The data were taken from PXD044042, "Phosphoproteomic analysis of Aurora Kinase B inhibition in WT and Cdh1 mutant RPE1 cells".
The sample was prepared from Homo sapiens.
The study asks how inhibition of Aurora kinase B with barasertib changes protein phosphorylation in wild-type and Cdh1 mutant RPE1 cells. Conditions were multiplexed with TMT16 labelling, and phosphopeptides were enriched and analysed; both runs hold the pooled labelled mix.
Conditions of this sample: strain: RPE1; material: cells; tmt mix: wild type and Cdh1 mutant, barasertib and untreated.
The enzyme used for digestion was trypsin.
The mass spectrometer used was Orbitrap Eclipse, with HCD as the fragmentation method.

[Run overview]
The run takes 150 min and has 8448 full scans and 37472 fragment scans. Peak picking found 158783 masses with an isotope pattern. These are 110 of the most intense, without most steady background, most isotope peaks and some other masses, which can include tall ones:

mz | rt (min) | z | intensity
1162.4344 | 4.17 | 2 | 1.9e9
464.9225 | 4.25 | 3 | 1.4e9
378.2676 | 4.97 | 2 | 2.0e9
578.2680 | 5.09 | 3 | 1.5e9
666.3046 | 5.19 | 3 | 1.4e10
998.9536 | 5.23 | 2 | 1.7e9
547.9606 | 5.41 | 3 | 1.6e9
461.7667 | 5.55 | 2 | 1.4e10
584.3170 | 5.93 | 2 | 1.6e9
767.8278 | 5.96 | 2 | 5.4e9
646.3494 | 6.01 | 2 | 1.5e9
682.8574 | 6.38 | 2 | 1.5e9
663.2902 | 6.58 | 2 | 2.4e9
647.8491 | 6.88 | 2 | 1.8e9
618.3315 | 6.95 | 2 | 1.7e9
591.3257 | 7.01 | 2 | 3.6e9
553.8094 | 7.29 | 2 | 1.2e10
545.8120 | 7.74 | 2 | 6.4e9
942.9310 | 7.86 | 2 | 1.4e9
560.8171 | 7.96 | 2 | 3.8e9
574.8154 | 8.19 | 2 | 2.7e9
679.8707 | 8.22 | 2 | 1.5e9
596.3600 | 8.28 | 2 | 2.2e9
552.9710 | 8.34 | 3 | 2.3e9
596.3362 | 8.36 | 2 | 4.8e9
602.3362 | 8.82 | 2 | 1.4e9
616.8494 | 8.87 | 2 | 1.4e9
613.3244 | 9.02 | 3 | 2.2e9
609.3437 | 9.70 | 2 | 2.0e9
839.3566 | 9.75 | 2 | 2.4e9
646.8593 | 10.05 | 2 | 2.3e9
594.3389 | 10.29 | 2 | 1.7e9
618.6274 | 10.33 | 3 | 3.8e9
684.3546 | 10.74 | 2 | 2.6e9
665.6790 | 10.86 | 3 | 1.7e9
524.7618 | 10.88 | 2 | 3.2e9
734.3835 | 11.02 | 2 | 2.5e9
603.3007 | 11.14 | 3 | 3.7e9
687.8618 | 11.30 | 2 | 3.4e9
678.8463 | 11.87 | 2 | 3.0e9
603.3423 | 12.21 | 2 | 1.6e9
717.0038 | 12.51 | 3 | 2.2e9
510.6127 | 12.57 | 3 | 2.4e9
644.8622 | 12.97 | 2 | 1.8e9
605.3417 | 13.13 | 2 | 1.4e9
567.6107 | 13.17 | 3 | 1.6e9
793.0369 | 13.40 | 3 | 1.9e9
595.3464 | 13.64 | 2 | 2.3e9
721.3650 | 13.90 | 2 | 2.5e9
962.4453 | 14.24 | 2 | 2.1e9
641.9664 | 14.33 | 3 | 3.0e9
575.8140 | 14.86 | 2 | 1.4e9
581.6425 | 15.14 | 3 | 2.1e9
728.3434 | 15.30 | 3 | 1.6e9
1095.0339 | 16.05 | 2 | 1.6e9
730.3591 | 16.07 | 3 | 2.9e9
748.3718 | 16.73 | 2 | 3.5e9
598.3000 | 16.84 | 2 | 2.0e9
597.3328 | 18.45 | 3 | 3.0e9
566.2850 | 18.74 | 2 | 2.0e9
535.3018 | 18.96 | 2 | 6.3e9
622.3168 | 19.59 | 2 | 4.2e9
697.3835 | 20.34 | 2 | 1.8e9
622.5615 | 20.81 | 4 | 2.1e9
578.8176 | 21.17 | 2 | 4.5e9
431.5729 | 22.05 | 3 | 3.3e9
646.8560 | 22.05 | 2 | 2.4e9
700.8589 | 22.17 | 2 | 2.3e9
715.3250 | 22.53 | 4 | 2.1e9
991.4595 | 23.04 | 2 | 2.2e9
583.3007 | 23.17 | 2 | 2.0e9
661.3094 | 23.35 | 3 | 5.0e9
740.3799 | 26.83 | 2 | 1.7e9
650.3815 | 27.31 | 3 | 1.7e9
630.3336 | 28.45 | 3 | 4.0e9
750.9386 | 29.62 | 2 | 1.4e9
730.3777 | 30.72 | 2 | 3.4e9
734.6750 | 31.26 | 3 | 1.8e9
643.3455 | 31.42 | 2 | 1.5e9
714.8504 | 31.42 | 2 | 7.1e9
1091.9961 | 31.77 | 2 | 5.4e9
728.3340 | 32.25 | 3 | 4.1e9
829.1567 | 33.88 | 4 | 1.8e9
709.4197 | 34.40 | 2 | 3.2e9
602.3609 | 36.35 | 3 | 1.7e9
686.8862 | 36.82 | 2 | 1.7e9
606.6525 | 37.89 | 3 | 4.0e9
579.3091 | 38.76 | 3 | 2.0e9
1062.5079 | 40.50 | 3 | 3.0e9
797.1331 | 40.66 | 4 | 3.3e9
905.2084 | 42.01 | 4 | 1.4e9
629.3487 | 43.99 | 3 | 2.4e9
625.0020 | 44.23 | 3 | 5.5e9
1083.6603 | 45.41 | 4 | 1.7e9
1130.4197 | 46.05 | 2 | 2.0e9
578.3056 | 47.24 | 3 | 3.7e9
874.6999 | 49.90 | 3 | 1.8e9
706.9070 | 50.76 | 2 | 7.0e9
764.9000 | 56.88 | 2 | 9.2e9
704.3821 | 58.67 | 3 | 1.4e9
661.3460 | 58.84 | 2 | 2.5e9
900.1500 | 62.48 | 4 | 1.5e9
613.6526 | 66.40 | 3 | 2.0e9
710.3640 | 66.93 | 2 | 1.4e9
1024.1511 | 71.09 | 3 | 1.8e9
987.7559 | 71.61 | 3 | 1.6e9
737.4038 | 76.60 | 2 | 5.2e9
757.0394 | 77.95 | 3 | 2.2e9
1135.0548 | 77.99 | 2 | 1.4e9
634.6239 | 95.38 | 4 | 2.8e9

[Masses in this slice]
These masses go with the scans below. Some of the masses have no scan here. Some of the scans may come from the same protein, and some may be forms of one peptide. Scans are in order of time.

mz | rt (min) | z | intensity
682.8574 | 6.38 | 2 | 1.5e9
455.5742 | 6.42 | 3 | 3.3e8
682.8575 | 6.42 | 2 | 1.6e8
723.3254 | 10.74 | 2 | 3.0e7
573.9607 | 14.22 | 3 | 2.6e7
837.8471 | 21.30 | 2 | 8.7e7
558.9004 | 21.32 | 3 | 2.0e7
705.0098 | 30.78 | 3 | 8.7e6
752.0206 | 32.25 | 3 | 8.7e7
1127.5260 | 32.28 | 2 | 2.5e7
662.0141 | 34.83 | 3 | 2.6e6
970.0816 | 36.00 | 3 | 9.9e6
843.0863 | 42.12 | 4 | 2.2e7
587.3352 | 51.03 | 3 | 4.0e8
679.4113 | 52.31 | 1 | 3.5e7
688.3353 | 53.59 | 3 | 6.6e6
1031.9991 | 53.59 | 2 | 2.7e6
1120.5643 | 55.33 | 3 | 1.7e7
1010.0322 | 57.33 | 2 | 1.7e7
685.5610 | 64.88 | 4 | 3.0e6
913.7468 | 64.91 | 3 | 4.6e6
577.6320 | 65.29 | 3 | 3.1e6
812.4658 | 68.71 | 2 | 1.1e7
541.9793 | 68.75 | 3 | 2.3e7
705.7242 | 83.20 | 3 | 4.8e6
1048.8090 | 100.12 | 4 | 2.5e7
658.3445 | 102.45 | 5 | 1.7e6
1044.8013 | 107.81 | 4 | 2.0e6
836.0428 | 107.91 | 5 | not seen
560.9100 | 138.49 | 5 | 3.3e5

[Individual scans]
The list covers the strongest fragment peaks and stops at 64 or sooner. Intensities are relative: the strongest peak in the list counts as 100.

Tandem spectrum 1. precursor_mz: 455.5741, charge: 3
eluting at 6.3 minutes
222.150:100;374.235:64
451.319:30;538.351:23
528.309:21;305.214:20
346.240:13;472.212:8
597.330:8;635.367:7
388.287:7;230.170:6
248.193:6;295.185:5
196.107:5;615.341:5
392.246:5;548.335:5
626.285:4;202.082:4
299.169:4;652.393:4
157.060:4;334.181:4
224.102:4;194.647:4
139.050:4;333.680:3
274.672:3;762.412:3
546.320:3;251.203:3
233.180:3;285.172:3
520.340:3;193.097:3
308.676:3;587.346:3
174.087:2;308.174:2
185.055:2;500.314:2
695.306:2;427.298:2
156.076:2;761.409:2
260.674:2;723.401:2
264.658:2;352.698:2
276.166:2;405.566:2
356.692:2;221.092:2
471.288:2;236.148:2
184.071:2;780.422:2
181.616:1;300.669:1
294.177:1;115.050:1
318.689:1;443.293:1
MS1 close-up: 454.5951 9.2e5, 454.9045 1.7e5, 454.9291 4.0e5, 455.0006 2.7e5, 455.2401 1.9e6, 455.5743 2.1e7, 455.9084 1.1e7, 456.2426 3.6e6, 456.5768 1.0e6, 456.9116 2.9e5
Matched peaks: 451.319 = y1+ +K[+304.2071], 538.351 = y2+ +S, 652.393 = y3+ +N, 472.212 = b1+ +[+304.2071]-S[+79.9663], 626.285 = b3+ +PG, 520.340 = y2-H2O+, 260.674 = y2-H2O++, 635.367 = y3-NH3+, 471.288 = b2-H3PO4+, 528.309 = b3-H3PO4+, 615.341 = b4-H3PO4+, 695.306 = b4-H2O+, 305.214 = tag ion
Best candidate: [+304.2071]-S[+79.9663]PGSNSK[+304.2071]
Probability: 99%

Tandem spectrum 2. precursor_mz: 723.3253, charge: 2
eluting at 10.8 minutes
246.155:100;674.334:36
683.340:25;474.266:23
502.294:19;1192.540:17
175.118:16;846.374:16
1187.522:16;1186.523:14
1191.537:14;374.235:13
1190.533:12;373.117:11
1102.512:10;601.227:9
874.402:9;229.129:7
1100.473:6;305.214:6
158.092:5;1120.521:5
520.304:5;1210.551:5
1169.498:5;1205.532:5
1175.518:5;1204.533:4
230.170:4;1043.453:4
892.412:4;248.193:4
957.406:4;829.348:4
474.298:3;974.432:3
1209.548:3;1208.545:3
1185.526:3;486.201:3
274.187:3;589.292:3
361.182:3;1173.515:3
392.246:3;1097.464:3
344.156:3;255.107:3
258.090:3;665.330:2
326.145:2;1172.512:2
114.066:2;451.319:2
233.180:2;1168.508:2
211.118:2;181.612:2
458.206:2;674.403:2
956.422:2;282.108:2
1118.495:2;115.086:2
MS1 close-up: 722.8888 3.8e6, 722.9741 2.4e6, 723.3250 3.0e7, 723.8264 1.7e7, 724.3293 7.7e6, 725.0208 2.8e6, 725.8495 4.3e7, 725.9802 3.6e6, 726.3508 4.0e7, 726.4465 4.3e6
Matched peaks: 175.118 = y1+ +R, 246.155 = y2+ +A, 361.182 = y3+ +D, 474.266 = y4+ +L, 589.292 = y5+ +D, 846.374 = y7+ +PC[+57.0215], 974.432 = y8+ +Q, 158.092 = y1-NH3+, 229.129 = y2-NH3+, 344.156 = y3-NH3+, 829.348 = y7-NH3+, 956.422 = y8-H2O+, 957.406 = y8-NH3+, 502.294 = b2-H3PO4+, 874.402 = b5-H3PO4+, 1102.512 = b7-H3PO4+, 674.334 = p-H3PO4++, 258.090 = internal PC[+57.0215], 373.117 = internal PC[+57.0215]D, 486.201 = internal PC[+57.0215]DL, 601.227 = internal PC[+57.0215]DLD, 305.214 = tag ion
Best candidate: [+304.2071]-S[+79.9663]QPC[+57.0215]DLDAR
Probability: 99%

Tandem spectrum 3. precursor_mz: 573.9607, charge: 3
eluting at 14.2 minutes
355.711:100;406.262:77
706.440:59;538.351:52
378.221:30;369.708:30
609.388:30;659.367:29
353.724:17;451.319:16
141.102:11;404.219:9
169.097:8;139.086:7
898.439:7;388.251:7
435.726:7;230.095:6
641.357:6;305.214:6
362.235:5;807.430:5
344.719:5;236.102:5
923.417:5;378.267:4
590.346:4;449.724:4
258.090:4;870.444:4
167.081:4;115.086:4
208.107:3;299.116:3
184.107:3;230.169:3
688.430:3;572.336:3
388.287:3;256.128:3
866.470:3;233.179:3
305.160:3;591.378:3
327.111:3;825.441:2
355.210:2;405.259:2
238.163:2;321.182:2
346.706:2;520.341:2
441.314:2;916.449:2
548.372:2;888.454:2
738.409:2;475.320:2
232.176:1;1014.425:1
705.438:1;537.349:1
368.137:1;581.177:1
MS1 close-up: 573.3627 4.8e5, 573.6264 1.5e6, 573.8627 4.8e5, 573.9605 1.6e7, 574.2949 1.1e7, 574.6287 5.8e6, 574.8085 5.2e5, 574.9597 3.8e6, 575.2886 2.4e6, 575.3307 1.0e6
Matched peaks: 451.319 = y1+ +K[+304.2071], 538.351 = y2+ +S, 609.388 = y3+ +A, 706.440 = y4+ +P, 353.724 = y4++, 866.470 = y5+ +C[+57.0215], 406.262 = b1+ +[+304.2071]-T, 590.346 = b3+ +PS, 1014.425 = b6+ +S[+79.9663]PC[+57.0215], 520.341 = y2-H2O+, 591.378 = y3-H2O+, 688.430 = y4-H2O+, 344.719 = y4-H2O++, 572.336 = b3-H2O+, 659.367 = b4-H3PO4+, 916.449 = b6-H3PO4+, 378.267 = a1+, 475.320 = a2+, 141.102 = internal PA-CO, 169.097 = internal PA, 230.095 = internal PC[+57.0215]-CO, 256.128 = internal PAS, 258.090 = internal PC[+57.0215], 305.214 = tag ion
Best candidate: [+304.2071]-TPSS[+79.9663]PC[+57.0215]PASK[+304.2071]
Probability: 98%

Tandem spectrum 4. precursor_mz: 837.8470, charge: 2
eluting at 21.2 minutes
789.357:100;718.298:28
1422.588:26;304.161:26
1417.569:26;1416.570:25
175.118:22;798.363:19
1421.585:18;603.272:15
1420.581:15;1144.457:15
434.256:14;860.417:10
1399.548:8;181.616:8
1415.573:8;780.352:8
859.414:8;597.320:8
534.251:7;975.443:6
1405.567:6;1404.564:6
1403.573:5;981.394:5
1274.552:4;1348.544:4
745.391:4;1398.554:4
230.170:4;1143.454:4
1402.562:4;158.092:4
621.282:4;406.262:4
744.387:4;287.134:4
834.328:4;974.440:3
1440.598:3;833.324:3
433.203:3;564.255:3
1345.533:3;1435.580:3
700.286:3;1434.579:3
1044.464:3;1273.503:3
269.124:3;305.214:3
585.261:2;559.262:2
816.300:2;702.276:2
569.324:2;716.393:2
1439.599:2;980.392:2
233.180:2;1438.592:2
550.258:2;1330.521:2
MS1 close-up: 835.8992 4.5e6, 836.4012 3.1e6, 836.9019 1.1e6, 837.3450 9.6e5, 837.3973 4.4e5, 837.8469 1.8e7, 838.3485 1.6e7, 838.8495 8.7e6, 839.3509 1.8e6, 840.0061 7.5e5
Matched peaks: 175.118 = y1+ +R, 304.161 = y2+ +E, 433.203 = y3+ +E, 534.251 = y4+ +T, 434.256 = b1+ +[+304.2071]-E, 597.320 = b2+ +Y, 744.387 = b3+ +F, 859.414 = b4+ +D, 974.440 = b5+ +D, 158.092 = y1-NH3+, 287.134 = y2-NH3+, 603.272 = y5-H3PO4+, 718.298 = y6-H3PO4+, 833.324 = y7-H3PO4+, 980.392 = y8-H3PO4+, 1143.454 = y9-H3PO4+, 406.262 = a1+, 569.324 = a2+, 716.393 = a3+, 305.214 = tag ion, 834.328 = y7-H3PO4+ iso1
Best candidate: [+304.2071]-EYFDDS[+79.9663]TEER
Probability: 98%

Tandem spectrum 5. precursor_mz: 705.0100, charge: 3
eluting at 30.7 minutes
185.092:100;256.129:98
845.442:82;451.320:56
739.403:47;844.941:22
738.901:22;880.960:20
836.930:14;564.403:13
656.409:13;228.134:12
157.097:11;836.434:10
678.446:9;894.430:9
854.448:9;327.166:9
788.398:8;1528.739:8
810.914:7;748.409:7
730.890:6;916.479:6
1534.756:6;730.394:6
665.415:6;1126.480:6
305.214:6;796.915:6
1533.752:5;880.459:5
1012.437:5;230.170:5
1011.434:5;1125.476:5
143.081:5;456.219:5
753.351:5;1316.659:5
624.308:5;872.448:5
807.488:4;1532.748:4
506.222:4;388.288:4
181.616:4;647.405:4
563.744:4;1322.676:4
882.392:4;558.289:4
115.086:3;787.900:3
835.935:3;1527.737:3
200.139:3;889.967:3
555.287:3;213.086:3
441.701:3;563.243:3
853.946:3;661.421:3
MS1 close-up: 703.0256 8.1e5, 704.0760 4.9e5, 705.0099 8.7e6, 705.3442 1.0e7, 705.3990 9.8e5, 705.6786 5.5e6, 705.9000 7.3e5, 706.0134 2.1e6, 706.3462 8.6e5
Matched peaks: 451.320 = y1+ +K[+304.2071], 564.403 = y2+ +L, 678.446 = y3+ +N, 807.488 = y4+ +E, 185.092 = b2+ +[+42.0106]-AA, 256.129 = b3+ +A, 327.166 = b4+ +A, 661.421 = y3-NH3+, 738.901 = y10-H3PO4++, 844.941 = y12-H3PO4++, 880.459 = y13-H3PO4++, 157.097 = a2+, 228.134 = a3+, 115.086 = internal AA-CO, 143.081 = internal AA, 213.086 = internal PD, 456.219 = internal PDSR, 555.287 = internal PDSRV, 305.214 = tag ion
Best candidate: [+42.0106]-AAAAPDSRVS[+79.9663]EEENLK[+304.2071]
Probability: 65%
Alternative assignments: [+42.0106]-AAAAPDS[+79.9663]RVSEEENLK[+304.2071], probability 30%
Localization is not certain.

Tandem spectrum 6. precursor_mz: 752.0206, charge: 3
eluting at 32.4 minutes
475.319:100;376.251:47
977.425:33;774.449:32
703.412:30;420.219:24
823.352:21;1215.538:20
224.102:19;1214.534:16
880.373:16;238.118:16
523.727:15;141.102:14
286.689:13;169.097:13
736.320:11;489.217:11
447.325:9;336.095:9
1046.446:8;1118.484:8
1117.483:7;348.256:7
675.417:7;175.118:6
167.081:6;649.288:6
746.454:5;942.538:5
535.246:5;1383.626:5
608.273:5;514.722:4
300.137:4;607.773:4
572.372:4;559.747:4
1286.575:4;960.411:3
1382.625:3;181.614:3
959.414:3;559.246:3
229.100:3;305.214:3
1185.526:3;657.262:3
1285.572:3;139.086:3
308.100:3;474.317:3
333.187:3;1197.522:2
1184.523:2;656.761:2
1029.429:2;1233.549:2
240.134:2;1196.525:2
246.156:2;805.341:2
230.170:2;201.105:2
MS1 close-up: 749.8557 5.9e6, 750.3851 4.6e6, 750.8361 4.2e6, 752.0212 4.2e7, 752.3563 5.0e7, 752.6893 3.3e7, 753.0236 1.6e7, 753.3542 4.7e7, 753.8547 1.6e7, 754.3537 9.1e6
Matched peaks: 175.118 = y1+ +R, 246.156 = y2+ +A, 333.187 = y3+ +S, 420.219 = y4+ +S, 535.246 = y5+ +D, 649.288 = y6+ +N, 736.320 = y7+ +S, 823.352 = y8+ +S, 880.373 = y9+ +G, 977.425 = y10+ +P, 489.217 = y10++, 656.761 = y13++ +PAS[+79.9663], 376.251 = b1+ +[+304.2071]-A, 475.319 = b2+ +V, 572.372 = b3+ +P, 703.412 = b4+ +M, 774.449 = b5+ +A, 942.538 = b7+ +PA, 805.341 = y8-H2O+, 959.414 = y10-H2O+, 1046.446 = y11-H3PO4+, 523.727 = y11-H3PO4++, 1117.483 = y12-H3PO4+, 559.246 = y12-H3PO4++, 1214.534 = y13-H3PO4+, 607.773 = y13-H3PO4++, 1285.572 = y14-H3PO4+, 1382.625 = y15-H3PO4+, 348.256 = a1+, 447.325 = a2+, 675.417 = a4+, 746.454 = a5+, 141.102 = internal AP-CO, 169.097 = internal AP, 201.105 = internal PM-CO, 229.100 = internal PM, 240.134 = internal APA, 300.137 = internal PMA, 336.095 = internal PAS[+79.9663], 305.214 = tag ion, 559.747 = y12-H3PO4++ iso1, 608.273 = y13-H3PO4++ iso1, 657.262 = y13++ iso1, 960.411 = y10-H2O+ iso1, 1118.484 = y12-H3PO4+ iso1, 1215.538 = y13-H3PO4+ iso1, 1286.575 = y14-H3PO4+ iso1, 1383.626 = y15-H3PO4+ iso1
Best candidate: [+304.2071]-AVPMAPAPAS[+79.9663]PGSSNDSSAR
Probability: 99%

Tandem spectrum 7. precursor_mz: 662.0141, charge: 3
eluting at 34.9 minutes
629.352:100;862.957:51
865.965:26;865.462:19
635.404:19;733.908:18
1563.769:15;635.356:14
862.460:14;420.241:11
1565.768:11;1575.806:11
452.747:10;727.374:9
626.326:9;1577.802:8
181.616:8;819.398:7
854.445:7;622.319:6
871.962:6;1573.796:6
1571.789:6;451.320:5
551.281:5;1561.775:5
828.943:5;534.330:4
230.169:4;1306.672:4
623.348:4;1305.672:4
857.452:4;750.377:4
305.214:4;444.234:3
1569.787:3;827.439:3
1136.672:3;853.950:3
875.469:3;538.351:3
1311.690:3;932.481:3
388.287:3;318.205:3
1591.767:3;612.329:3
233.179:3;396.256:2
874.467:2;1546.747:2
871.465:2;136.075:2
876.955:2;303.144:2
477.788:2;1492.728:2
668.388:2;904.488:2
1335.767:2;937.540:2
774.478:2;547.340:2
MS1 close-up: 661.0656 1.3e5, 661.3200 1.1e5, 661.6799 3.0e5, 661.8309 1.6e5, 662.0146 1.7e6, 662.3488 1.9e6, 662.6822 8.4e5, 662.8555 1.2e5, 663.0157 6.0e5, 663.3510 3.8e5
Matched peaks: 451.320 = y1+ +K[+304.2071], 538.351 = y2+ +S, 635.404 = y3+ +P, 318.205 = y3++, 396.256 = y4++ +R, 477.788 = y5++ +Y, 534.330 = y6++ +I, 420.241 = b1+ +[+304.2071]-D, 551.281 = b2+ +M, 622.319 = b3+ +A, 750.377 = b4+ +Q, 774.478 = y4-NH3+, 937.540 = y5-NH3+, 1136.672 = y7-H3PO4+, 1335.767 = y9-H3PO4+, 668.388 = y9-H3PO4++, 733.908 = y10-H3PO4++, 819.398 = b5-H3PO4+, 932.481 = b6-H3PO4+, 626.326 = b8-H3PO4++, 629.352 = p-H3PO4+++, 136.075 = imm. Y, 305.214 = tag ion
Best candidate: [+304.2071]-DMAQS[+79.9663]IYRPSK[+304.2071]
Probability: 99%

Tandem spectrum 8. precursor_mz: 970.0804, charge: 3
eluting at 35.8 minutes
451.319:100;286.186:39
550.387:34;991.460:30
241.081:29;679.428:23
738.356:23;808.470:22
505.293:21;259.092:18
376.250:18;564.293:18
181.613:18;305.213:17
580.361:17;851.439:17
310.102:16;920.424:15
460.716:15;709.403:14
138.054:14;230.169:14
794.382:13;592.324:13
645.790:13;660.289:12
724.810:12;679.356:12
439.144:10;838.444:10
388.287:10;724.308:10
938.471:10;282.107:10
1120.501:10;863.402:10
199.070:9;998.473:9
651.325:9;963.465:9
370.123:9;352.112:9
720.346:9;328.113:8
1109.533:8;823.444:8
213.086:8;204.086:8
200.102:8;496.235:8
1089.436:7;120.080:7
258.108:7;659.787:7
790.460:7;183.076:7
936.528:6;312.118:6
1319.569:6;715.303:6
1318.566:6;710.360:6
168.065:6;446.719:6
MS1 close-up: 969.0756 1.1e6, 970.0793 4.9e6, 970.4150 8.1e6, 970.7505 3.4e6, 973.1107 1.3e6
Matched peaks: 451.319 = y1+ +K[+304.2071], 580.361 = y2+ +E, 709.403 = y3+ +E, 838.444 = y4+ +E, 998.473 = y5+ +C[+57.0215], 564.293 = b3+ +[+304.2071]-GSD, 651.325 = b4+ +S, 738.356 = b5+ +S, 851.439 = b6+ +L, 938.471 = b7+ +S, 1109.533 = b9+ +GN, 720.346 = b5-H2O+, 710.360 = a5+, 823.444 = a6+, 120.080 = imm. F, 305.213 = tag ion
Best candidate: [+304.2071]-GSDSSLSGNS[+79.9663]DGGEEFC[+57.0215]EEEK[+304.2071]
Probability: 98%

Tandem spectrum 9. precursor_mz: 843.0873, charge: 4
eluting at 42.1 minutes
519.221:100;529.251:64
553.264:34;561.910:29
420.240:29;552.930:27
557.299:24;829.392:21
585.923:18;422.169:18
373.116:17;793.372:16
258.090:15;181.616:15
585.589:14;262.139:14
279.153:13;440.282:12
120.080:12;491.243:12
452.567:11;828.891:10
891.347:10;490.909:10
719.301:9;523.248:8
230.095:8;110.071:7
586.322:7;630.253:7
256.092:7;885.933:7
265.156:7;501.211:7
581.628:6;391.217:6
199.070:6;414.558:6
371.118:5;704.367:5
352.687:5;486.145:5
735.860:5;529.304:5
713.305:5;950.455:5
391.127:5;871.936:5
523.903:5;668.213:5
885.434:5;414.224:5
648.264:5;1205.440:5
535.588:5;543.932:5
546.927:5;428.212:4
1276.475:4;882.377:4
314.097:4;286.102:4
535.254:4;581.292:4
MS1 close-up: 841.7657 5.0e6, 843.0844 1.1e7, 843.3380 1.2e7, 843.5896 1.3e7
Matched peaks: 420.240 = b1+ +[+304.2071]-D, 557.299 = b2+ +H, 279.153 = b2++, 704.367 = b3+ +F, 352.687 = b3++, 529.304 = a2+, 110.071 = imm. H, 120.080 = imm. F
Best candidate: [+304.2071]-DHFYS[+79.9663]DDDAIEADS[+79.9663]EGDAEPC[+57.0215]DK[+304.2071]
Probability: 35%
Alternative assignments: [+304.2071]-DHFY[+79.9663]SDDDAIEADS[+79.9663]EGDAEPC[+57.0215]DK[+304.2071], probability 15%; [+304.2071]-DHFY[+79.9663]S[+79.9663]DDDAIEADSEGDAEPC[+57.0215]DK[+304.2071], probability 10%
Localization is not certain.

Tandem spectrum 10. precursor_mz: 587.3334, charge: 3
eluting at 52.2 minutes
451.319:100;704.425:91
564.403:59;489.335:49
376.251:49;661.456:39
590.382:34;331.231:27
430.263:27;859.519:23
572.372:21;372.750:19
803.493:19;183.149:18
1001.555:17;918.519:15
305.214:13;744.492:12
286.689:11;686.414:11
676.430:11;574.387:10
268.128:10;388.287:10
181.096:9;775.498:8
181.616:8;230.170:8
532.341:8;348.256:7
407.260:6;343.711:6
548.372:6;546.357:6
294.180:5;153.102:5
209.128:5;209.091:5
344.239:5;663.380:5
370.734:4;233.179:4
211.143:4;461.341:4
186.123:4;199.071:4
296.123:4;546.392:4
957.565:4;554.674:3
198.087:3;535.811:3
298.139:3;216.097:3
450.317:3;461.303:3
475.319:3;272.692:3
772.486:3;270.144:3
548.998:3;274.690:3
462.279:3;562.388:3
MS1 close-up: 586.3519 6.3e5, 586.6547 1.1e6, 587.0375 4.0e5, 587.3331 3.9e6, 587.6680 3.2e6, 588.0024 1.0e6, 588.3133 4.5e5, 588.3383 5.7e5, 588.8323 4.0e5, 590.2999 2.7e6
Matched peaks: 451.319 = y1+ +K[+304.2071], 564.403 = y2+ +L, 661.456 = y3+ +P, 331.231 = y3++, 376.251 = b1+ +[+304.2071]-A, 489.335 = b2+ +L, 590.382 = b3+ +T, 704.425 = b4+ +N, 803.493 = b5+ +V, 918.519 = b6+ +D, 546.392 = y2-H2O+, 744.492 = y4-H3PO4+, 372.750 = y4-H3PO4++, 859.519 = y5-H3PO4+, 430.263 = y5-H3PO4++, 572.372 = b3-H2O+, 686.414 = b4-H2O+, 1001.555 = b7-H3PO4+, 348.256 = a1+, 461.341 = a2+, 562.388 = a3+, 676.430 = a4+, 775.498 = a5+, 554.674 = p-H3PO4+++, 183.149 = internal PL-CO, 198.087 = internal TN-H2O, 211.143 = internal PL, 216.097 = internal TN, 305.214 = tag ion
Best candidate: [+304.2071]-ALTNVDT[+79.9663]PLK[+304.2071]
Probability: 99%

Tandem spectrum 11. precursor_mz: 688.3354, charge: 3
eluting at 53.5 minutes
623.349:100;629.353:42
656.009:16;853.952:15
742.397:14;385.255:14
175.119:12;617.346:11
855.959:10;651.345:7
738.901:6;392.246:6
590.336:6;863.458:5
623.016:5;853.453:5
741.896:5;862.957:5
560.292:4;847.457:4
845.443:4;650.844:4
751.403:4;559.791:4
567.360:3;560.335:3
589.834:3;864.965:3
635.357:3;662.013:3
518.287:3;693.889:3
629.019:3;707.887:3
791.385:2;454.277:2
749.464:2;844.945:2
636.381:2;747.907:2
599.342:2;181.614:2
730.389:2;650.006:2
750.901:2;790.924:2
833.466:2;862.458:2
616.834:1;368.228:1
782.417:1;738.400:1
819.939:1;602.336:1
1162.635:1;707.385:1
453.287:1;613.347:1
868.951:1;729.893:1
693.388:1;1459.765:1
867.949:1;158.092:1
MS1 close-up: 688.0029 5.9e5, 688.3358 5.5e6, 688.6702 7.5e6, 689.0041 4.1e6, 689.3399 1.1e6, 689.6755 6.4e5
Matched peaks: 175.119 = y1+ +R, 385.255 = y3+ +PL, 392.246 = b1+ +[+304.2071]-S, 560.335 = b3+ +PA, 559.791 = b8++, 158.092 = y1-NH3+, 368.228 = y3-NH3+, 454.277 = y4-H3PO4+, 567.360 = y5-H3PO4+, 650.844 = b10-H3PO4++, 707.385 = b11-H3PO4++, 560.292 = b8++ iso1
Best candidate: [+304.2071]-SPAEGSERLS[+79.9663]LS[+79.9663]PLR
Probability: 90%

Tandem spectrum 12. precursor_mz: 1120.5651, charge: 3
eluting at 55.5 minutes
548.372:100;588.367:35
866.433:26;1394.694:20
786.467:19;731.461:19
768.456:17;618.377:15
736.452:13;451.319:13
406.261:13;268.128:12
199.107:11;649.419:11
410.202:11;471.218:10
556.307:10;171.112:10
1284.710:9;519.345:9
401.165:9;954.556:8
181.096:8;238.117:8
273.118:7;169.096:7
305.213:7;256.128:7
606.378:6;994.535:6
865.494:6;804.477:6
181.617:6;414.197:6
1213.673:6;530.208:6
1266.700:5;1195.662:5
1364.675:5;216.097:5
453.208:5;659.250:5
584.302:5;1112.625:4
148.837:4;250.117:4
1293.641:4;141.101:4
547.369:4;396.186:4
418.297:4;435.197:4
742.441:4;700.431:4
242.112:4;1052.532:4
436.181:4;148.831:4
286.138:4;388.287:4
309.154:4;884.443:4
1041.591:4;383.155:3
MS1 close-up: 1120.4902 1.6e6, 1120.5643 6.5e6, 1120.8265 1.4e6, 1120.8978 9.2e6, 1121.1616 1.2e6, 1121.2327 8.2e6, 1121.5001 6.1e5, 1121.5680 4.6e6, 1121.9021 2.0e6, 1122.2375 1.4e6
Matched peaks: 451.319 = y1+ +K[+304.2071], 548.372 = y2+ +P, 649.419 = y3+ +T, 736.452 = y4+ +S, 865.494 = y5+ +E, 994.535 = y6+ +E, 1394.694 = y10+, 406.261 = b1+ +[+304.2071]-T, 519.345 = b2+ +L, 884.443 = b5+ +S[+79.9663]PT, 1052.532 = b7+ +PA, 588.367 = b3-H3PO4+, 786.467 = b5-H3PO4+, 866.433 = b5-H2O+, 954.556 = b7-H3PO4+, 1041.591 = b8-H3PO4+, 1112.625 = b9-H3PO4+, 1213.673 = b10-H3PO4+, 1293.641 = b10-H2O+, 1284.710 = b11-H3PO4+, 1364.675 = b11-H2O+, 141.101 = internal PA-CO, 169.096 = internal PA, 171.112 = internal GI, 181.096 = internal PT-H2O, 199.107 = internal PT, 216.097 = internal SQ, 238.117 = internal PAS-H2O, 256.128 = internal PAS, 268.128 = internal PTS-H2O, 273.118 = internal SQG, 286.138 = internal PTS, 401.165 = internal PTSD, 414.197 = internal PTSQ, 471.218 = internal PTSQG, 530.208 = internal PTSDE, 584.302 = internal PTSQGI, 659.250 = internal PTSDEE, 305.213 = tag ion
Best candidate: [+304.2071]-TLS[+79.9663]PTPASATAPTSQGIPTSDEESTPK[+304.2071]
Probability: 55%
Alternative assignments: [+304.2071]-TLSPT[+79.9663]PASATAPTSQGIPTSDEESTPK[+304.2071], probability 40%
Localization is not certain.

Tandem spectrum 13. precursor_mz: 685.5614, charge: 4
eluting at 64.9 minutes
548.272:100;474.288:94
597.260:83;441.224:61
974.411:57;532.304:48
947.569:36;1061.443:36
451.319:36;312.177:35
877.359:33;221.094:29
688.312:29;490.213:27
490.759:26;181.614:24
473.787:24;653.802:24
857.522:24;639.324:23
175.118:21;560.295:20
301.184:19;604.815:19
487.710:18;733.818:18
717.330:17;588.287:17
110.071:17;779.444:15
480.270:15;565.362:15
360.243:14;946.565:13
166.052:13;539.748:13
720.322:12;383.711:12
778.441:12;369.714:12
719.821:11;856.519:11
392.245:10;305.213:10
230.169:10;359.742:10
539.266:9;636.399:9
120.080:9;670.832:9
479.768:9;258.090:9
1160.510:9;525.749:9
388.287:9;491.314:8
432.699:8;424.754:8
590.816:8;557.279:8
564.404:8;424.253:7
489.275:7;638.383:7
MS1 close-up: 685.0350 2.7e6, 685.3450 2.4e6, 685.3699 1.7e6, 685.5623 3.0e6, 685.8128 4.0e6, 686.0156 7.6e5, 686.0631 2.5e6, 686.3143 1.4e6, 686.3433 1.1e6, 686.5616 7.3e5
Matched peaks: 175.118 = y1+ +R, 312.177 = y2+ +H, 441.224 = y3+ +E, 588.287 = y4+ +F, 717.330 = y5+ +E, 877.359 = y6+ +C[+57.0215], 974.411 = y7+ +P, 487.710 = y7++, 1061.443 = y8+ +S, 1160.510 = y9+ +V, 392.245 = b1+ +[+304.2071]-S, 432.699 = b5++, 490.213 = b6++ +D, 539.748 = b7++ +V, 597.260 = b8++ +D, 653.802 = b9++ +L, 733.818 = b10++ +C[+57.0215], 532.304 = b3-H3PO4+, 383.711 = b5-H3PO4++, 490.759 = b7-H3PO4++, 548.272 = b8-H3PO4++, 604.815 = b9-H3PO4++, 258.090 = internal PC[+57.0215], 110.071 = imm. H, 120.080 = imm. F, 305.213 = tag ion
Best candidate: [+304.2071]-SAS[+79.9663]PHDVDLC[+57.0215]LVSPC[+57.0215]EFEHR
Probability: 98%

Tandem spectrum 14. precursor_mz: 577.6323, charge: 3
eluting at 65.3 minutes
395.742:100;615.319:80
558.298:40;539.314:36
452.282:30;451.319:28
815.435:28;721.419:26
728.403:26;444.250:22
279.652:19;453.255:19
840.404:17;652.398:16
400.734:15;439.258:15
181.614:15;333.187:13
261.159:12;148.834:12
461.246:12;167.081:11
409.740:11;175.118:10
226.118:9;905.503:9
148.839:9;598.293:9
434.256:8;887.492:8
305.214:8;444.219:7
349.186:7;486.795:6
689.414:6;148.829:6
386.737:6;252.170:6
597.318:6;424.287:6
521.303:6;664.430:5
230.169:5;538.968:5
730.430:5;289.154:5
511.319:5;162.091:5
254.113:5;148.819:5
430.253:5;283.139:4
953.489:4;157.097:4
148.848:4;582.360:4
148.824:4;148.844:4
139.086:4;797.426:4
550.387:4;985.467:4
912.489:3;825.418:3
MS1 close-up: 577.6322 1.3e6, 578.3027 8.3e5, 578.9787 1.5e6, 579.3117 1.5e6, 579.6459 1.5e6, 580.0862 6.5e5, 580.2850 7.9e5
Matched peaks: 175.118 = y1+ +R, 333.187 = y3+ +AS, 461.246 = y4+ +Q, 558.298 = y5+ +P, 279.652 = y5++, 615.319 = y6+ +G, 728.403 = y7+ +L, 815.435 = y8+ +S, 912.489 = y9+ +P, 452.282 = b1+ +[+304.2071]-F, 539.314 = b2+ +S, 652.398 = b3+ +L, 444.219 = y4-NH3+, 598.293 = y6-NH3+, 797.426 = y8-H2O+, 521.303 = b2-H2O+, 721.419 = b4-H3PO4+, 905.503 = b6-H3PO4+, 985.467 = b6-H2O+, 424.287 = a1+, 511.319 = a2+, 226.118 = internal PQ, 283.139 = internal GPQ, 305.214 = tag ion
Best candidate: [+304.2071]-FSLS[+79.9663]PSLGPQASR
Probability: 99%

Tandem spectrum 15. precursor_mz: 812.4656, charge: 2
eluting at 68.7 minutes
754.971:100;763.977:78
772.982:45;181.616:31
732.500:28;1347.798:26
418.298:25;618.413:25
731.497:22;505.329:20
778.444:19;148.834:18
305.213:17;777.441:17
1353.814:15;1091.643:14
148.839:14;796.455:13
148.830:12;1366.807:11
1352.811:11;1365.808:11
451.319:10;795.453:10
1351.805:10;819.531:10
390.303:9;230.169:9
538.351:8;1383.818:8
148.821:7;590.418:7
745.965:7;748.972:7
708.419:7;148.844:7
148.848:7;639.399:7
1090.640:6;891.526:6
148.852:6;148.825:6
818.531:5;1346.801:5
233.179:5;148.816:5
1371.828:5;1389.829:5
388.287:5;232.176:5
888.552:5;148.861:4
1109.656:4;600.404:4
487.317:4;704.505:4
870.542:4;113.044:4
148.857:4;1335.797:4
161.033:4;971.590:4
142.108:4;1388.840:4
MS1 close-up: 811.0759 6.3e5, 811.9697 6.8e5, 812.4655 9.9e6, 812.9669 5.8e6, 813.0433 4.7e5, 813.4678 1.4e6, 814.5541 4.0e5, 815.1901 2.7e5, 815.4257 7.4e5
Matched peaks: 451.319 = y1+ +K[+304.2071], 538.351 = y2+ +S, 639.399 = y3+ +T, 418.298 = b1+ +[+304.2071]-L, 505.329 = b2+ +S, 618.413 = b3+ +L, 731.497 = b4+ +L, 818.531 = b5+ +S, 708.419 = y4-H3PO4+, 795.453 = y5-H3PO4+, 487.317 = b2-H2O+, 600.404 = b3-H2O+, 390.303 = a1+, 590.418 = a3+, 305.213 = tag ion
Best candidate: [+304.2071]-LSLLSS[+79.9663]TSK[+304.2071]
Probability: 95%

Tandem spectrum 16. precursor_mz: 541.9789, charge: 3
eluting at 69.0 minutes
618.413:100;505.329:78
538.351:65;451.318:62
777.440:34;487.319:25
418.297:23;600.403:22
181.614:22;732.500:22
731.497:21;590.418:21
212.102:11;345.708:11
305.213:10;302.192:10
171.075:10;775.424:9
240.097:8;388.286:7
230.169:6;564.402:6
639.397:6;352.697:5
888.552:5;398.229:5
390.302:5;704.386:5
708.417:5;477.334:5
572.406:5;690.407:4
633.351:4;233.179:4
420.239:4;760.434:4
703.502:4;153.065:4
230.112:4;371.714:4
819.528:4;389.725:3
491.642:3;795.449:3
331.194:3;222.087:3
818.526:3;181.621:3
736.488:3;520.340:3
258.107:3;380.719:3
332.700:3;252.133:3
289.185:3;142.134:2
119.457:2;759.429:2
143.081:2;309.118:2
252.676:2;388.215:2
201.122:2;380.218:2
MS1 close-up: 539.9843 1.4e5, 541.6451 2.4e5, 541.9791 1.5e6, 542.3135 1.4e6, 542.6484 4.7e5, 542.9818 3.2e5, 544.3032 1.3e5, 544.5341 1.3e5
Same neutral mass as scan 15, in a different charge state and at about the same time. Shared peaks include that scan's b1+, b2+, b3+, b4+, b5+, y1+, y2+ and y3+.
Matched peaks: 451.318 = y1+ +K[+304.2071], 538.351 = y2+ +S, 639.397 = y3+ +T, 418.297 = b1+ +[+304.2071]-L, 505.329 = b2+ +S, 618.413 = b3+ +L, 731.497 = b4+ +L, 818.526 = b5+ +S, 520.340 = y2-H2O+, 708.417 = y4-H3PO4+, 795.449 = y5-H3PO4+, 398.229 = y5-H3PO4++, 487.319 = b2-H2O+, 600.403 = b3-H2O+, 390.302 = a1+, 477.334 = a2+, 590.418 = a3+, 703.502 = a4+, 201.122 = internal SL, 305.213 = tag ion
Best candidate: [+304.2071]-LSLLSS[+79.9663]TSK[+304.2071]
Probability: 95%

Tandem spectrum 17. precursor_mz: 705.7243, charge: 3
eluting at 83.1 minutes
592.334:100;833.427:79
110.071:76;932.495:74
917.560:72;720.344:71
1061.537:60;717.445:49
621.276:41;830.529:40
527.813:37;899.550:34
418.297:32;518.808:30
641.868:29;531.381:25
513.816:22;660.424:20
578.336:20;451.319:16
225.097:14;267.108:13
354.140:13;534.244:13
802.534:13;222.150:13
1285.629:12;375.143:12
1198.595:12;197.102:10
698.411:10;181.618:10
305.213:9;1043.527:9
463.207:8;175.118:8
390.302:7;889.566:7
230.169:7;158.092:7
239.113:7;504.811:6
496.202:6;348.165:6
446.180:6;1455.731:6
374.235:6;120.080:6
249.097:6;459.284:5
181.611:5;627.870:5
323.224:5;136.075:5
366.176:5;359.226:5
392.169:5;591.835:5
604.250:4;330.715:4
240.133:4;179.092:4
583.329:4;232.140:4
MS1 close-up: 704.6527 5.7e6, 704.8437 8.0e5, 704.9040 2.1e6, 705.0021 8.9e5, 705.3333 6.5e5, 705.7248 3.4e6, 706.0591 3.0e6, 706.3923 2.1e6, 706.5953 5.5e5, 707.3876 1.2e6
Matched peaks: 175.118 = y1+ +R, 232.140 = y2+ +G, 392.169 = y3+ +C[+57.0215], 463.207 = y4+ +A, 534.244 = y5+ +A, 621.276 = y6+ +S, 720.344 = y7+ +V, 833.427 = y8+ +I, 932.495 = y9+ +V, 1061.537 = y10+ +E, 1198.595 = y11+ +H, 1285.629 = y12+ +S, 1455.731 = y14+ +GL, 418.297 = b1+ +[+304.2071]-L, 531.381 = b2+ +I, 660.424 = b3+ +E, 717.445 = b4+ +G, 830.529 = b5+ +L, 917.560 = b6+ +S, 527.813 = b7++ +H, 592.334 = b8++ +E, 641.868 = b9++ +V, 698.411 = b10++ +I, 158.092 = y1-NH3+, 375.143 = y3-NH3+, 446.180 = y4-NH3+, 604.250 = y6-NH3+, 1043.527 = y10-H2O+, 899.550 = b6-H2O+, 518.808 = b7-H2O++, 583.329 = b8-H2O++, 390.302 = a1+, 802.534 = a5+, 889.566 = a6+, 197.102 = internal SH-CO, 225.097 = internal SH, 239.113 = internal HE-CO, 249.097 = internal HE-H2O, 267.108 = internal HE, 348.165 = internal HEV-H2O, 354.140 = internal SHE, 366.176 = internal HEV, 110.071 = imm. H, 305.213 = tag ion
Best candidate: [+304.2071]-LIEGLSHEVIVSAAC[+57.0215]GR
Probability: 99%

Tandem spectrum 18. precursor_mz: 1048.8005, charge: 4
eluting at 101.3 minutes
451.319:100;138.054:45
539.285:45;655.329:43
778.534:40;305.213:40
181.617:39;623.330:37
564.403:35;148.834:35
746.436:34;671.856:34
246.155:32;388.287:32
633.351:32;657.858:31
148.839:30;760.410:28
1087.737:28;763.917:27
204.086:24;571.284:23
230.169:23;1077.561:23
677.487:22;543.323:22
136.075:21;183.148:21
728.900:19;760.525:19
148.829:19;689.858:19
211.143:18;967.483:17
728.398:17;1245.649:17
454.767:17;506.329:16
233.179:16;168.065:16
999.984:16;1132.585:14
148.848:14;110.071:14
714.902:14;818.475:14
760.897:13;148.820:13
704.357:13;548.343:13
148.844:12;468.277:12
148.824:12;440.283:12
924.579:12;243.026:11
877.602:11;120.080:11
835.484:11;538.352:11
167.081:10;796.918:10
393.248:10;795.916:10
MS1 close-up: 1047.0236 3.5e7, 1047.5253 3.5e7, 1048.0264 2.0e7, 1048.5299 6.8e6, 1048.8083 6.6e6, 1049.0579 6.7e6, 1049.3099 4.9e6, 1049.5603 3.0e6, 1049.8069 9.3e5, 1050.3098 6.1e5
Matched peaks: 451.319 = y1+ +K[+304.2071], 564.403 = y2+ +I, 677.487 = y3+ +L, 778.534 = y4+ +T, 877.602 = y5+ +V, 1087.737 = y7+ +PL, 760.525 = y8++ +K[+304.2071], 548.343 = b2+ +[+304.2071]-SR, 571.284 = b7++, 1077.561 = b7-CH4SO+, 655.329 = b9-H3PO4++, 795.916 = b12-H3PO4++, 760.410 = internal PDDK[+304.2071], 136.075 = imm. Y, 305.213 = tag ion
Best candidate: [+304.2071]-SRPAM[+15.9949]YDVS[+79.9663]PIAYEDYSPDDK[+304.2071]PLVTLIK[+304.2071]
Probability: 90%

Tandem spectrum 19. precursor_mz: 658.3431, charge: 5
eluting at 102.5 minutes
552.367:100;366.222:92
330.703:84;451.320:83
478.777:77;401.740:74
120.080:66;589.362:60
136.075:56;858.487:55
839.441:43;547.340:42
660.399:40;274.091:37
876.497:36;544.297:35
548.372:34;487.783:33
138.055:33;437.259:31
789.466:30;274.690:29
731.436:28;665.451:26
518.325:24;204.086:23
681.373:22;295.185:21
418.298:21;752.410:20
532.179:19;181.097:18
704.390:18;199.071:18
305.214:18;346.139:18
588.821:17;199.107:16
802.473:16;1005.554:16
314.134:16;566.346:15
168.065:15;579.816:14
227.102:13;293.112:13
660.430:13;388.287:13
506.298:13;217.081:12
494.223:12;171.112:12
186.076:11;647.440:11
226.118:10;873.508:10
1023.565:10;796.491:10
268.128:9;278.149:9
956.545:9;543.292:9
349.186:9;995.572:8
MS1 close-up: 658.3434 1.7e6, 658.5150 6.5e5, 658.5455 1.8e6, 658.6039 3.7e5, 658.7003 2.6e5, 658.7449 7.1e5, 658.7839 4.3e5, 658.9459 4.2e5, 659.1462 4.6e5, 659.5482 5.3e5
Matched peaks: 451.320 = y1+ +K[+304.2071], 552.367 = y2+ +T, 665.451 = y3+ +L, 796.491 = y4+ +M, 518.325 = b3+ +[+304.2071]-AAA, 589.362 = b4+ +A, 660.399 = b5+ +A, 731.436 = b6+ +A, 802.473 = b7+ +A, 873.508 = b8+ +A, 647.440 = y3-H2O+, 956.545 = b9-H3PO4+, 314.134 = internal PES, 305.214 = tag ion
Best candidate: [+304.2071]-AAAAAAAAT[+79.9663]MALAAPSSPTPESPTMLTK[+304.2071]
Probability: 65%
Alternative assignments: [+304.2071]-AAAAAAAATMALAAPSS[+79.9663]PTPESPTMLTK[+304.2071], probability 10%; [+304.2071]-AAAAAAAATMALAAPSSPTPES[+79.9663]PTMLTK[+304.2071], probability 5%
Localization is not certain.

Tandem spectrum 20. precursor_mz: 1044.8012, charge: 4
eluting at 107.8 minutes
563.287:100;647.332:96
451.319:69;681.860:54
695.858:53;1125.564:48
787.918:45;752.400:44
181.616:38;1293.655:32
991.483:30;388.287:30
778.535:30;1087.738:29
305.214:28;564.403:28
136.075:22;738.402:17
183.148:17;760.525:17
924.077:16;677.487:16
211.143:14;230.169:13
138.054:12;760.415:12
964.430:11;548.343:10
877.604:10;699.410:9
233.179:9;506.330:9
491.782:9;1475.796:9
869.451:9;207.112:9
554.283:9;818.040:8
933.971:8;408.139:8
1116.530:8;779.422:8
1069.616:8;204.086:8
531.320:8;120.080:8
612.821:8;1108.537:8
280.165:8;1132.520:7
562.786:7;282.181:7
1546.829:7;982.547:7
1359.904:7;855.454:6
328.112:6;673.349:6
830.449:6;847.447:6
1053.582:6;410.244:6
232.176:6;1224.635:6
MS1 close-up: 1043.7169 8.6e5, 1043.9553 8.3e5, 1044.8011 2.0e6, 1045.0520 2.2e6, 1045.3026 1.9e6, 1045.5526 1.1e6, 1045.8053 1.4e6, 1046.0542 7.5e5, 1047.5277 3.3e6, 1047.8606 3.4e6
Relative to scan 18, this peptide measures about 16.00 Da lighter. Recurring here: that scan's b2+, y1+, y2+, y3+, y4+, y5+, y7+ and y8++. Moved by the same mass, divided by the ion's charge: scan 18's b7++ to 563.287.
Matched peaks: 451.319 = y1+ +K[+304.2071], 564.403 = y2+ +I, 677.487 = y3+ +L, 778.535 = y4+ +T, 877.604 = y5+ +V, 1087.738 = y7+ +PL, 760.525 = y8++ +K[+304.2071], 818.040 = y9++ +D, 924.077 = y11++ +PD, 548.343 = b2+ +[+304.2071]-SR, 1125.564 = b7+, 563.287 = b7++, 1224.635 = b8+ +V, 612.821 = b8++, 531.320 = b2-NH3+, 699.410 = b4-NH3+, 830.449 = b5-NH3+, 1108.537 = b7-NH3+, 554.283 = b7-H2O++, 1293.655 = b9-H3PO4+, 647.332 = b9-H3PO4++, 695.858 = b10-H3PO4++, 752.400 = b11-H3PO4++, 787.918 = b12-H3PO4++, 869.451 = b13-H3PO4++, 933.971 = b14-H3PO4++, 991.483 = b15-H3PO4++, 1116.530 = b17-H3PO4++, 183.148 = internal PI-CO, 211.143 = internal PI, 282.181 = internal PIA, 328.112 = internal PDD, 408.139 = internal YED, 760.415 = internal PDDK[+304.2071], 136.075 = imm. Y, 305.214 = tag ion
Best candidate: [+304.2071]-SRPAMYDVS[+79.9663]PIAYEDYSPDDK[+304.2071]PLVTLIK[+304.2071]
Probability: 99%

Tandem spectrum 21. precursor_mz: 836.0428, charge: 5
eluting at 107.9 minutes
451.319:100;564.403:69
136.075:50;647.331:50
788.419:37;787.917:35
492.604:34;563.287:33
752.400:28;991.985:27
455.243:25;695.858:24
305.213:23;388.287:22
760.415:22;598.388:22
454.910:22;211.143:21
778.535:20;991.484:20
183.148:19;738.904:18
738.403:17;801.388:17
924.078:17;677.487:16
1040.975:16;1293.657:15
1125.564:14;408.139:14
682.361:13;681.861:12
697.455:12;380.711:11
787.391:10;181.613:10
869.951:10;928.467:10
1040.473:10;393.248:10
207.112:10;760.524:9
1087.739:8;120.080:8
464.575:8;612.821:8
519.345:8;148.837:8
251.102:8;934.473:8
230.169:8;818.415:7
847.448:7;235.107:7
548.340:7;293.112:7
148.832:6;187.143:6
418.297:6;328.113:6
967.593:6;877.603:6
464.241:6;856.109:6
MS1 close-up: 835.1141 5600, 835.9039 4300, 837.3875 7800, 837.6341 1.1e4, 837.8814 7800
The same neutral mass as scan 20, at another charge and at about the same time. Shared peaks include scan 20's y1+, y2+, y3+, y4+, y5+, y7+, y8++ and y11++.
Matched peaks: 451.319 = y1+ +K[+304.2071], 564.403 = y2+ +I, 677.487 = y3+ +L, 778.535 = y4+ +T, 877.603 = y5+ +V, 1087.739 = y7+ +PL, 760.524 = y8++ +K[+304.2071], 924.078 = y11++ +PDD, 967.593 = y12++ +S, 1125.564 = b7+, 563.287 = b7++, 612.821 = b8++ +V, 801.388 = b11++ +S[+79.9663]PI, 1040.473 = b15++, 1293.657 = b9-H3PO4+, 647.331 = b9-H3PO4++, 695.858 = b10-H3PO4++, 752.400 = b11-H3PO4++, 787.917 = b12-H3PO4++, 991.484 = b15-H3PO4++, 183.148 = internal PI-CO, 207.112 = internal AY-CO, 211.143 = internal PI, 235.107 = internal AY, 251.102 = internal YS, 293.112 = internal YE, 328.113 = internal PDD, 408.139 = internal YED, 760.415 = internal PDDK[+304.2071], 136.075 = imm. Y, 305.213 = tag ion, 788.419 = b12-H3PO4++ iso1, 991.985 = b15-H3PO4++ iso1, 1040.975 = b15++ iso1
Best candidate: [+304.2071]-SRPAMYDVS[+79.9663]PIAYEDYSPDDK[+304.2071]PLVTLIK[+304.2071]
Probability: 99%

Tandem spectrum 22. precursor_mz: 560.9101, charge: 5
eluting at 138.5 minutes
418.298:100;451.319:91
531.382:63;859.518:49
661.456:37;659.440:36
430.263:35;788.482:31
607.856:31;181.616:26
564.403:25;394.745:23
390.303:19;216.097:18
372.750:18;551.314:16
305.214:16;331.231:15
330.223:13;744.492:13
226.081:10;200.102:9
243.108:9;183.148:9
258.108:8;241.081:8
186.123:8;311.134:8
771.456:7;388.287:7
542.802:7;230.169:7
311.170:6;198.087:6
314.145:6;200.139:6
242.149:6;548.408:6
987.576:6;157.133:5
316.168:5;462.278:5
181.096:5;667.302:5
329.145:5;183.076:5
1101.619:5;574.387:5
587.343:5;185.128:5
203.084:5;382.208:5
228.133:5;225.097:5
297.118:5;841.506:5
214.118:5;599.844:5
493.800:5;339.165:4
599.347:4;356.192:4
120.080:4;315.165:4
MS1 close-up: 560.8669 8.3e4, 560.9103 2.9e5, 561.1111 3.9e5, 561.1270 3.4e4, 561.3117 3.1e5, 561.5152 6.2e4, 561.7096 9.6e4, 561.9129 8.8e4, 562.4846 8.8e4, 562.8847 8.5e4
Relative to scan 10, the neutral mass is about 1040.54 Da heavier. Shared peaks include that scan's y1+, y2+, y3+ and y3++.
Matched peaks: 451.319 = y1+ +K[+304.2071], 564.403 = y2+ +L, 661.456 = y3+ +P, 331.231 = y3++, 418.298 = b1+ +[+304.2071]-I, 531.382 = b2+ +L, 659.440 = b3+ +Q, 788.482 = b4+ +E, 859.518 = b5+ +A, 987.576 = b6+ +Q, 1101.619 = b7+ +N, 744.492 = y4-H3PO4+, 372.750 = y4-H3PO4++, 430.263 = y5-H3PO4++, 587.343 = y8-H3PO4++, 771.456 = b4-NH3+, 841.506 = b5-H2O+, 390.303 = a1+, 157.133 = internal AL-CO, 185.128 = internal AL, 186.123 = internal NV-CO, 198.087 = internal TN-H2O, 200.102 = internal AQ, 200.139 = internal NL-CO, 203.084 = internal MA, 214.118 = internal NV, 216.097 = internal TN, 228.133 = internal NL, 242.149 = internal LQ, 243.108 = internal QN, 258.108 = internal QE, 311.134 = internal QEA-H2O, 314.145 = internal AQN, 315.165 = internal TNV, 316.168 = internal LMA, 329.145 = internal QEA, 356.192 = internal QNL, 305.214 = tag ion
Best candidate: [+304.2071]-ILQEAQNLMALTNVDT[+79.9663]PLK[+304.2071]
Probability: 99%

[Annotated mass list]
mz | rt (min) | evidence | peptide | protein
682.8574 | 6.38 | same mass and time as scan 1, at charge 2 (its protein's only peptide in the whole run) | [+304.2071]-S[+79.9663]PGSNSK[+304.2071] | GTF2I (rests on one peptide)
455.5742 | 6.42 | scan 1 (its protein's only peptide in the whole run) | [+304.2071]-S[+79.9663]PGSNSK[+304.2071] | GTF2I (rests on one peptide)
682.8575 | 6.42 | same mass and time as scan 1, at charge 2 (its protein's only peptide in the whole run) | [+304.2071]-S[+79.9663]PGSNSK[+304.2071] | GTF2I (rests on one peptide)
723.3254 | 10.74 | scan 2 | [+304.2071]-S[+79.9663]QPC[+57.0215]DLDAR | FAM53C
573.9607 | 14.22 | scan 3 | [+304.2071]-TPSS[+79.9663]PC[+57.0215]PASK[+304.2071] | INCENP
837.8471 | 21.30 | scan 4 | [+304.2071]-EYFDDS[+79.9663]TEER | SRFBP1
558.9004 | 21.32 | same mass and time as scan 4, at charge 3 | [+304.2071]-EYFDDS[+79.9663]TEER | SRFBP1
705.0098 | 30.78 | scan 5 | [+42.0106]-AAAAPDSRVS[+79.9663]EEENLK[+304.2071] (site uncertain) | RRP15
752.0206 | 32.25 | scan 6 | [+304.2071]-AVPMAPAPAS[+79.9663]PGSSNDSSAR | MAP1S
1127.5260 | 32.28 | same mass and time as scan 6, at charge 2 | [+304.2071]-AVPMAPAPAS[+79.9663]PGSSNDSSAR | MAP1S
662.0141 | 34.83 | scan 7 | [+304.2071]-DMAQS[+79.9663]IYRPSK[+304.2071] | SNW1
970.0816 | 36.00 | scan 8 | [+304.2071]-GSDSSLSGNS[+79.9663]DGGEEFC[+57.0215]EEEK[+304.2071] | SRFBP1
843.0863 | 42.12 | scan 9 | [+304.2071]-DHFYS[+79.9663]DDDAIEADS[+79.9663]EGDAEPC[+57.0215]DK[+304.2071] (only a guess) | RRP15, if the peptide is right
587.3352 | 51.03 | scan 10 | [+304.2071]-ALTNVDT[+79.9663]PLK[+304.2071] | CDC5L
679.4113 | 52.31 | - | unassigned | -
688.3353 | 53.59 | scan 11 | [+304.2071]-SPAEGSERLS[+79.9663]LS[+79.9663]PLR | MAP1S
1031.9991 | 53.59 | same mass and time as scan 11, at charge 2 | [+304.2071]-SPAEGSERLS[+79.9663]LS[+79.9663]PLR | MAP1S
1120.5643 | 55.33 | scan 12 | [+304.2071]-TLS[+79.9663]PTPASATAPTSQGIPTSDEESTPK[+304.2071] (site uncertain) | INCENP
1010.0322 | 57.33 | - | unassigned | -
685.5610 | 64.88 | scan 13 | [+304.2071]-SAS[+79.9663]PHDVDLC[+57.0215]LVSPC[+57.0215]EFEHR | MAP1S
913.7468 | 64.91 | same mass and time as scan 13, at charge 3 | [+304.2071]-SAS[+79.9663]PHDVDLC[+57.0215]LVSPC[+57.0215]EFEHR | MAP1S
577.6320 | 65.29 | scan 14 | [+304.2071]-FSLS[+79.9663]PSLGPQASR | FAM53C
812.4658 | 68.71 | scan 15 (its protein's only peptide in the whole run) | [+304.2071]-LSLLSS[+79.9663]TSK[+304.2071] | TFAP2D (or a close relative) (rests on one peptide)
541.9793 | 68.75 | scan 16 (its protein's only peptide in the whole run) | [+304.2071]-LSLLSS[+79.9663]TSK[+304.2071] | TFAP2D (or a close relative) (rests on one peptide)
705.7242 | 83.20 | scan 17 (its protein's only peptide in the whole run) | [+304.2071]-LIEGLSHEVIVSAAC[+57.0215]GR | RCC2 (rests on one peptide)
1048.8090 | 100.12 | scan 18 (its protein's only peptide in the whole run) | [+304.2071]-SRPAM[+15.9949]YDVS[+79.9663]PIAYEDYSPDDK[+304.2071]PLVTLIK[+304.2071] | DNER (rests on one peptide)
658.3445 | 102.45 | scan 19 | [+304.2071]-AAAAAAAAT[+79.9663]MALAAPSSPTPESPTMLTK[+304.2071] (uncertain) | INCENP, if the peptide is right
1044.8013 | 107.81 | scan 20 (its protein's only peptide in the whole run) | [+304.2071]-SRPAMYDVS[+79.9663]PIAYEDYSPDDK[+304.2071]PLVTLIK[+304.2071] | DNER (rests on one peptide)
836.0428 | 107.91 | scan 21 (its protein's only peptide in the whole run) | [+304.2071]-SRPAMYDVS[+79.9663]PIAYEDYSPDDK[+304.2071]PLVTLIK[+304.2071] | DNER (rests on one peptide)
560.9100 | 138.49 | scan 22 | [+304.2071]-ILQEAQNLMALTNVDT[+79.9663]PLK[+304.2071] | CDC5L

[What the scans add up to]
- Scans 2 and 14: 2 peptides of Protein FAM53C (FAM53C, Q9NYF3). These scans cover residues 231-243 and 273-281 of its 392 residues.
- Scans 3 and 12: 2 peptides of Inner centromere protein (INCENP, Q9NQS7). These scans cover residues 195-221 and 478-487 of its 918 residues. Scan 19 may belong here too.
- Scans 4 and 8: 2 peptides of Serum response factor-binding protein 1 (SRFBP1, Q8NEF9). These scans cover residues 238-268 of its 429 residues.
- Scans 6, 11 and 13: 3 peptides of Microtubule-associated protein 1S (MAP1S, Q66K74). These scans cover residues 646-660, 729-748 and 750-769 of its 1059 residues.
- Scans 10 and 22: 2 peptides of Cell division cycle 5-like protein (CDC5L, Q99459). These scans cover residues 362-380 of its 802 residues.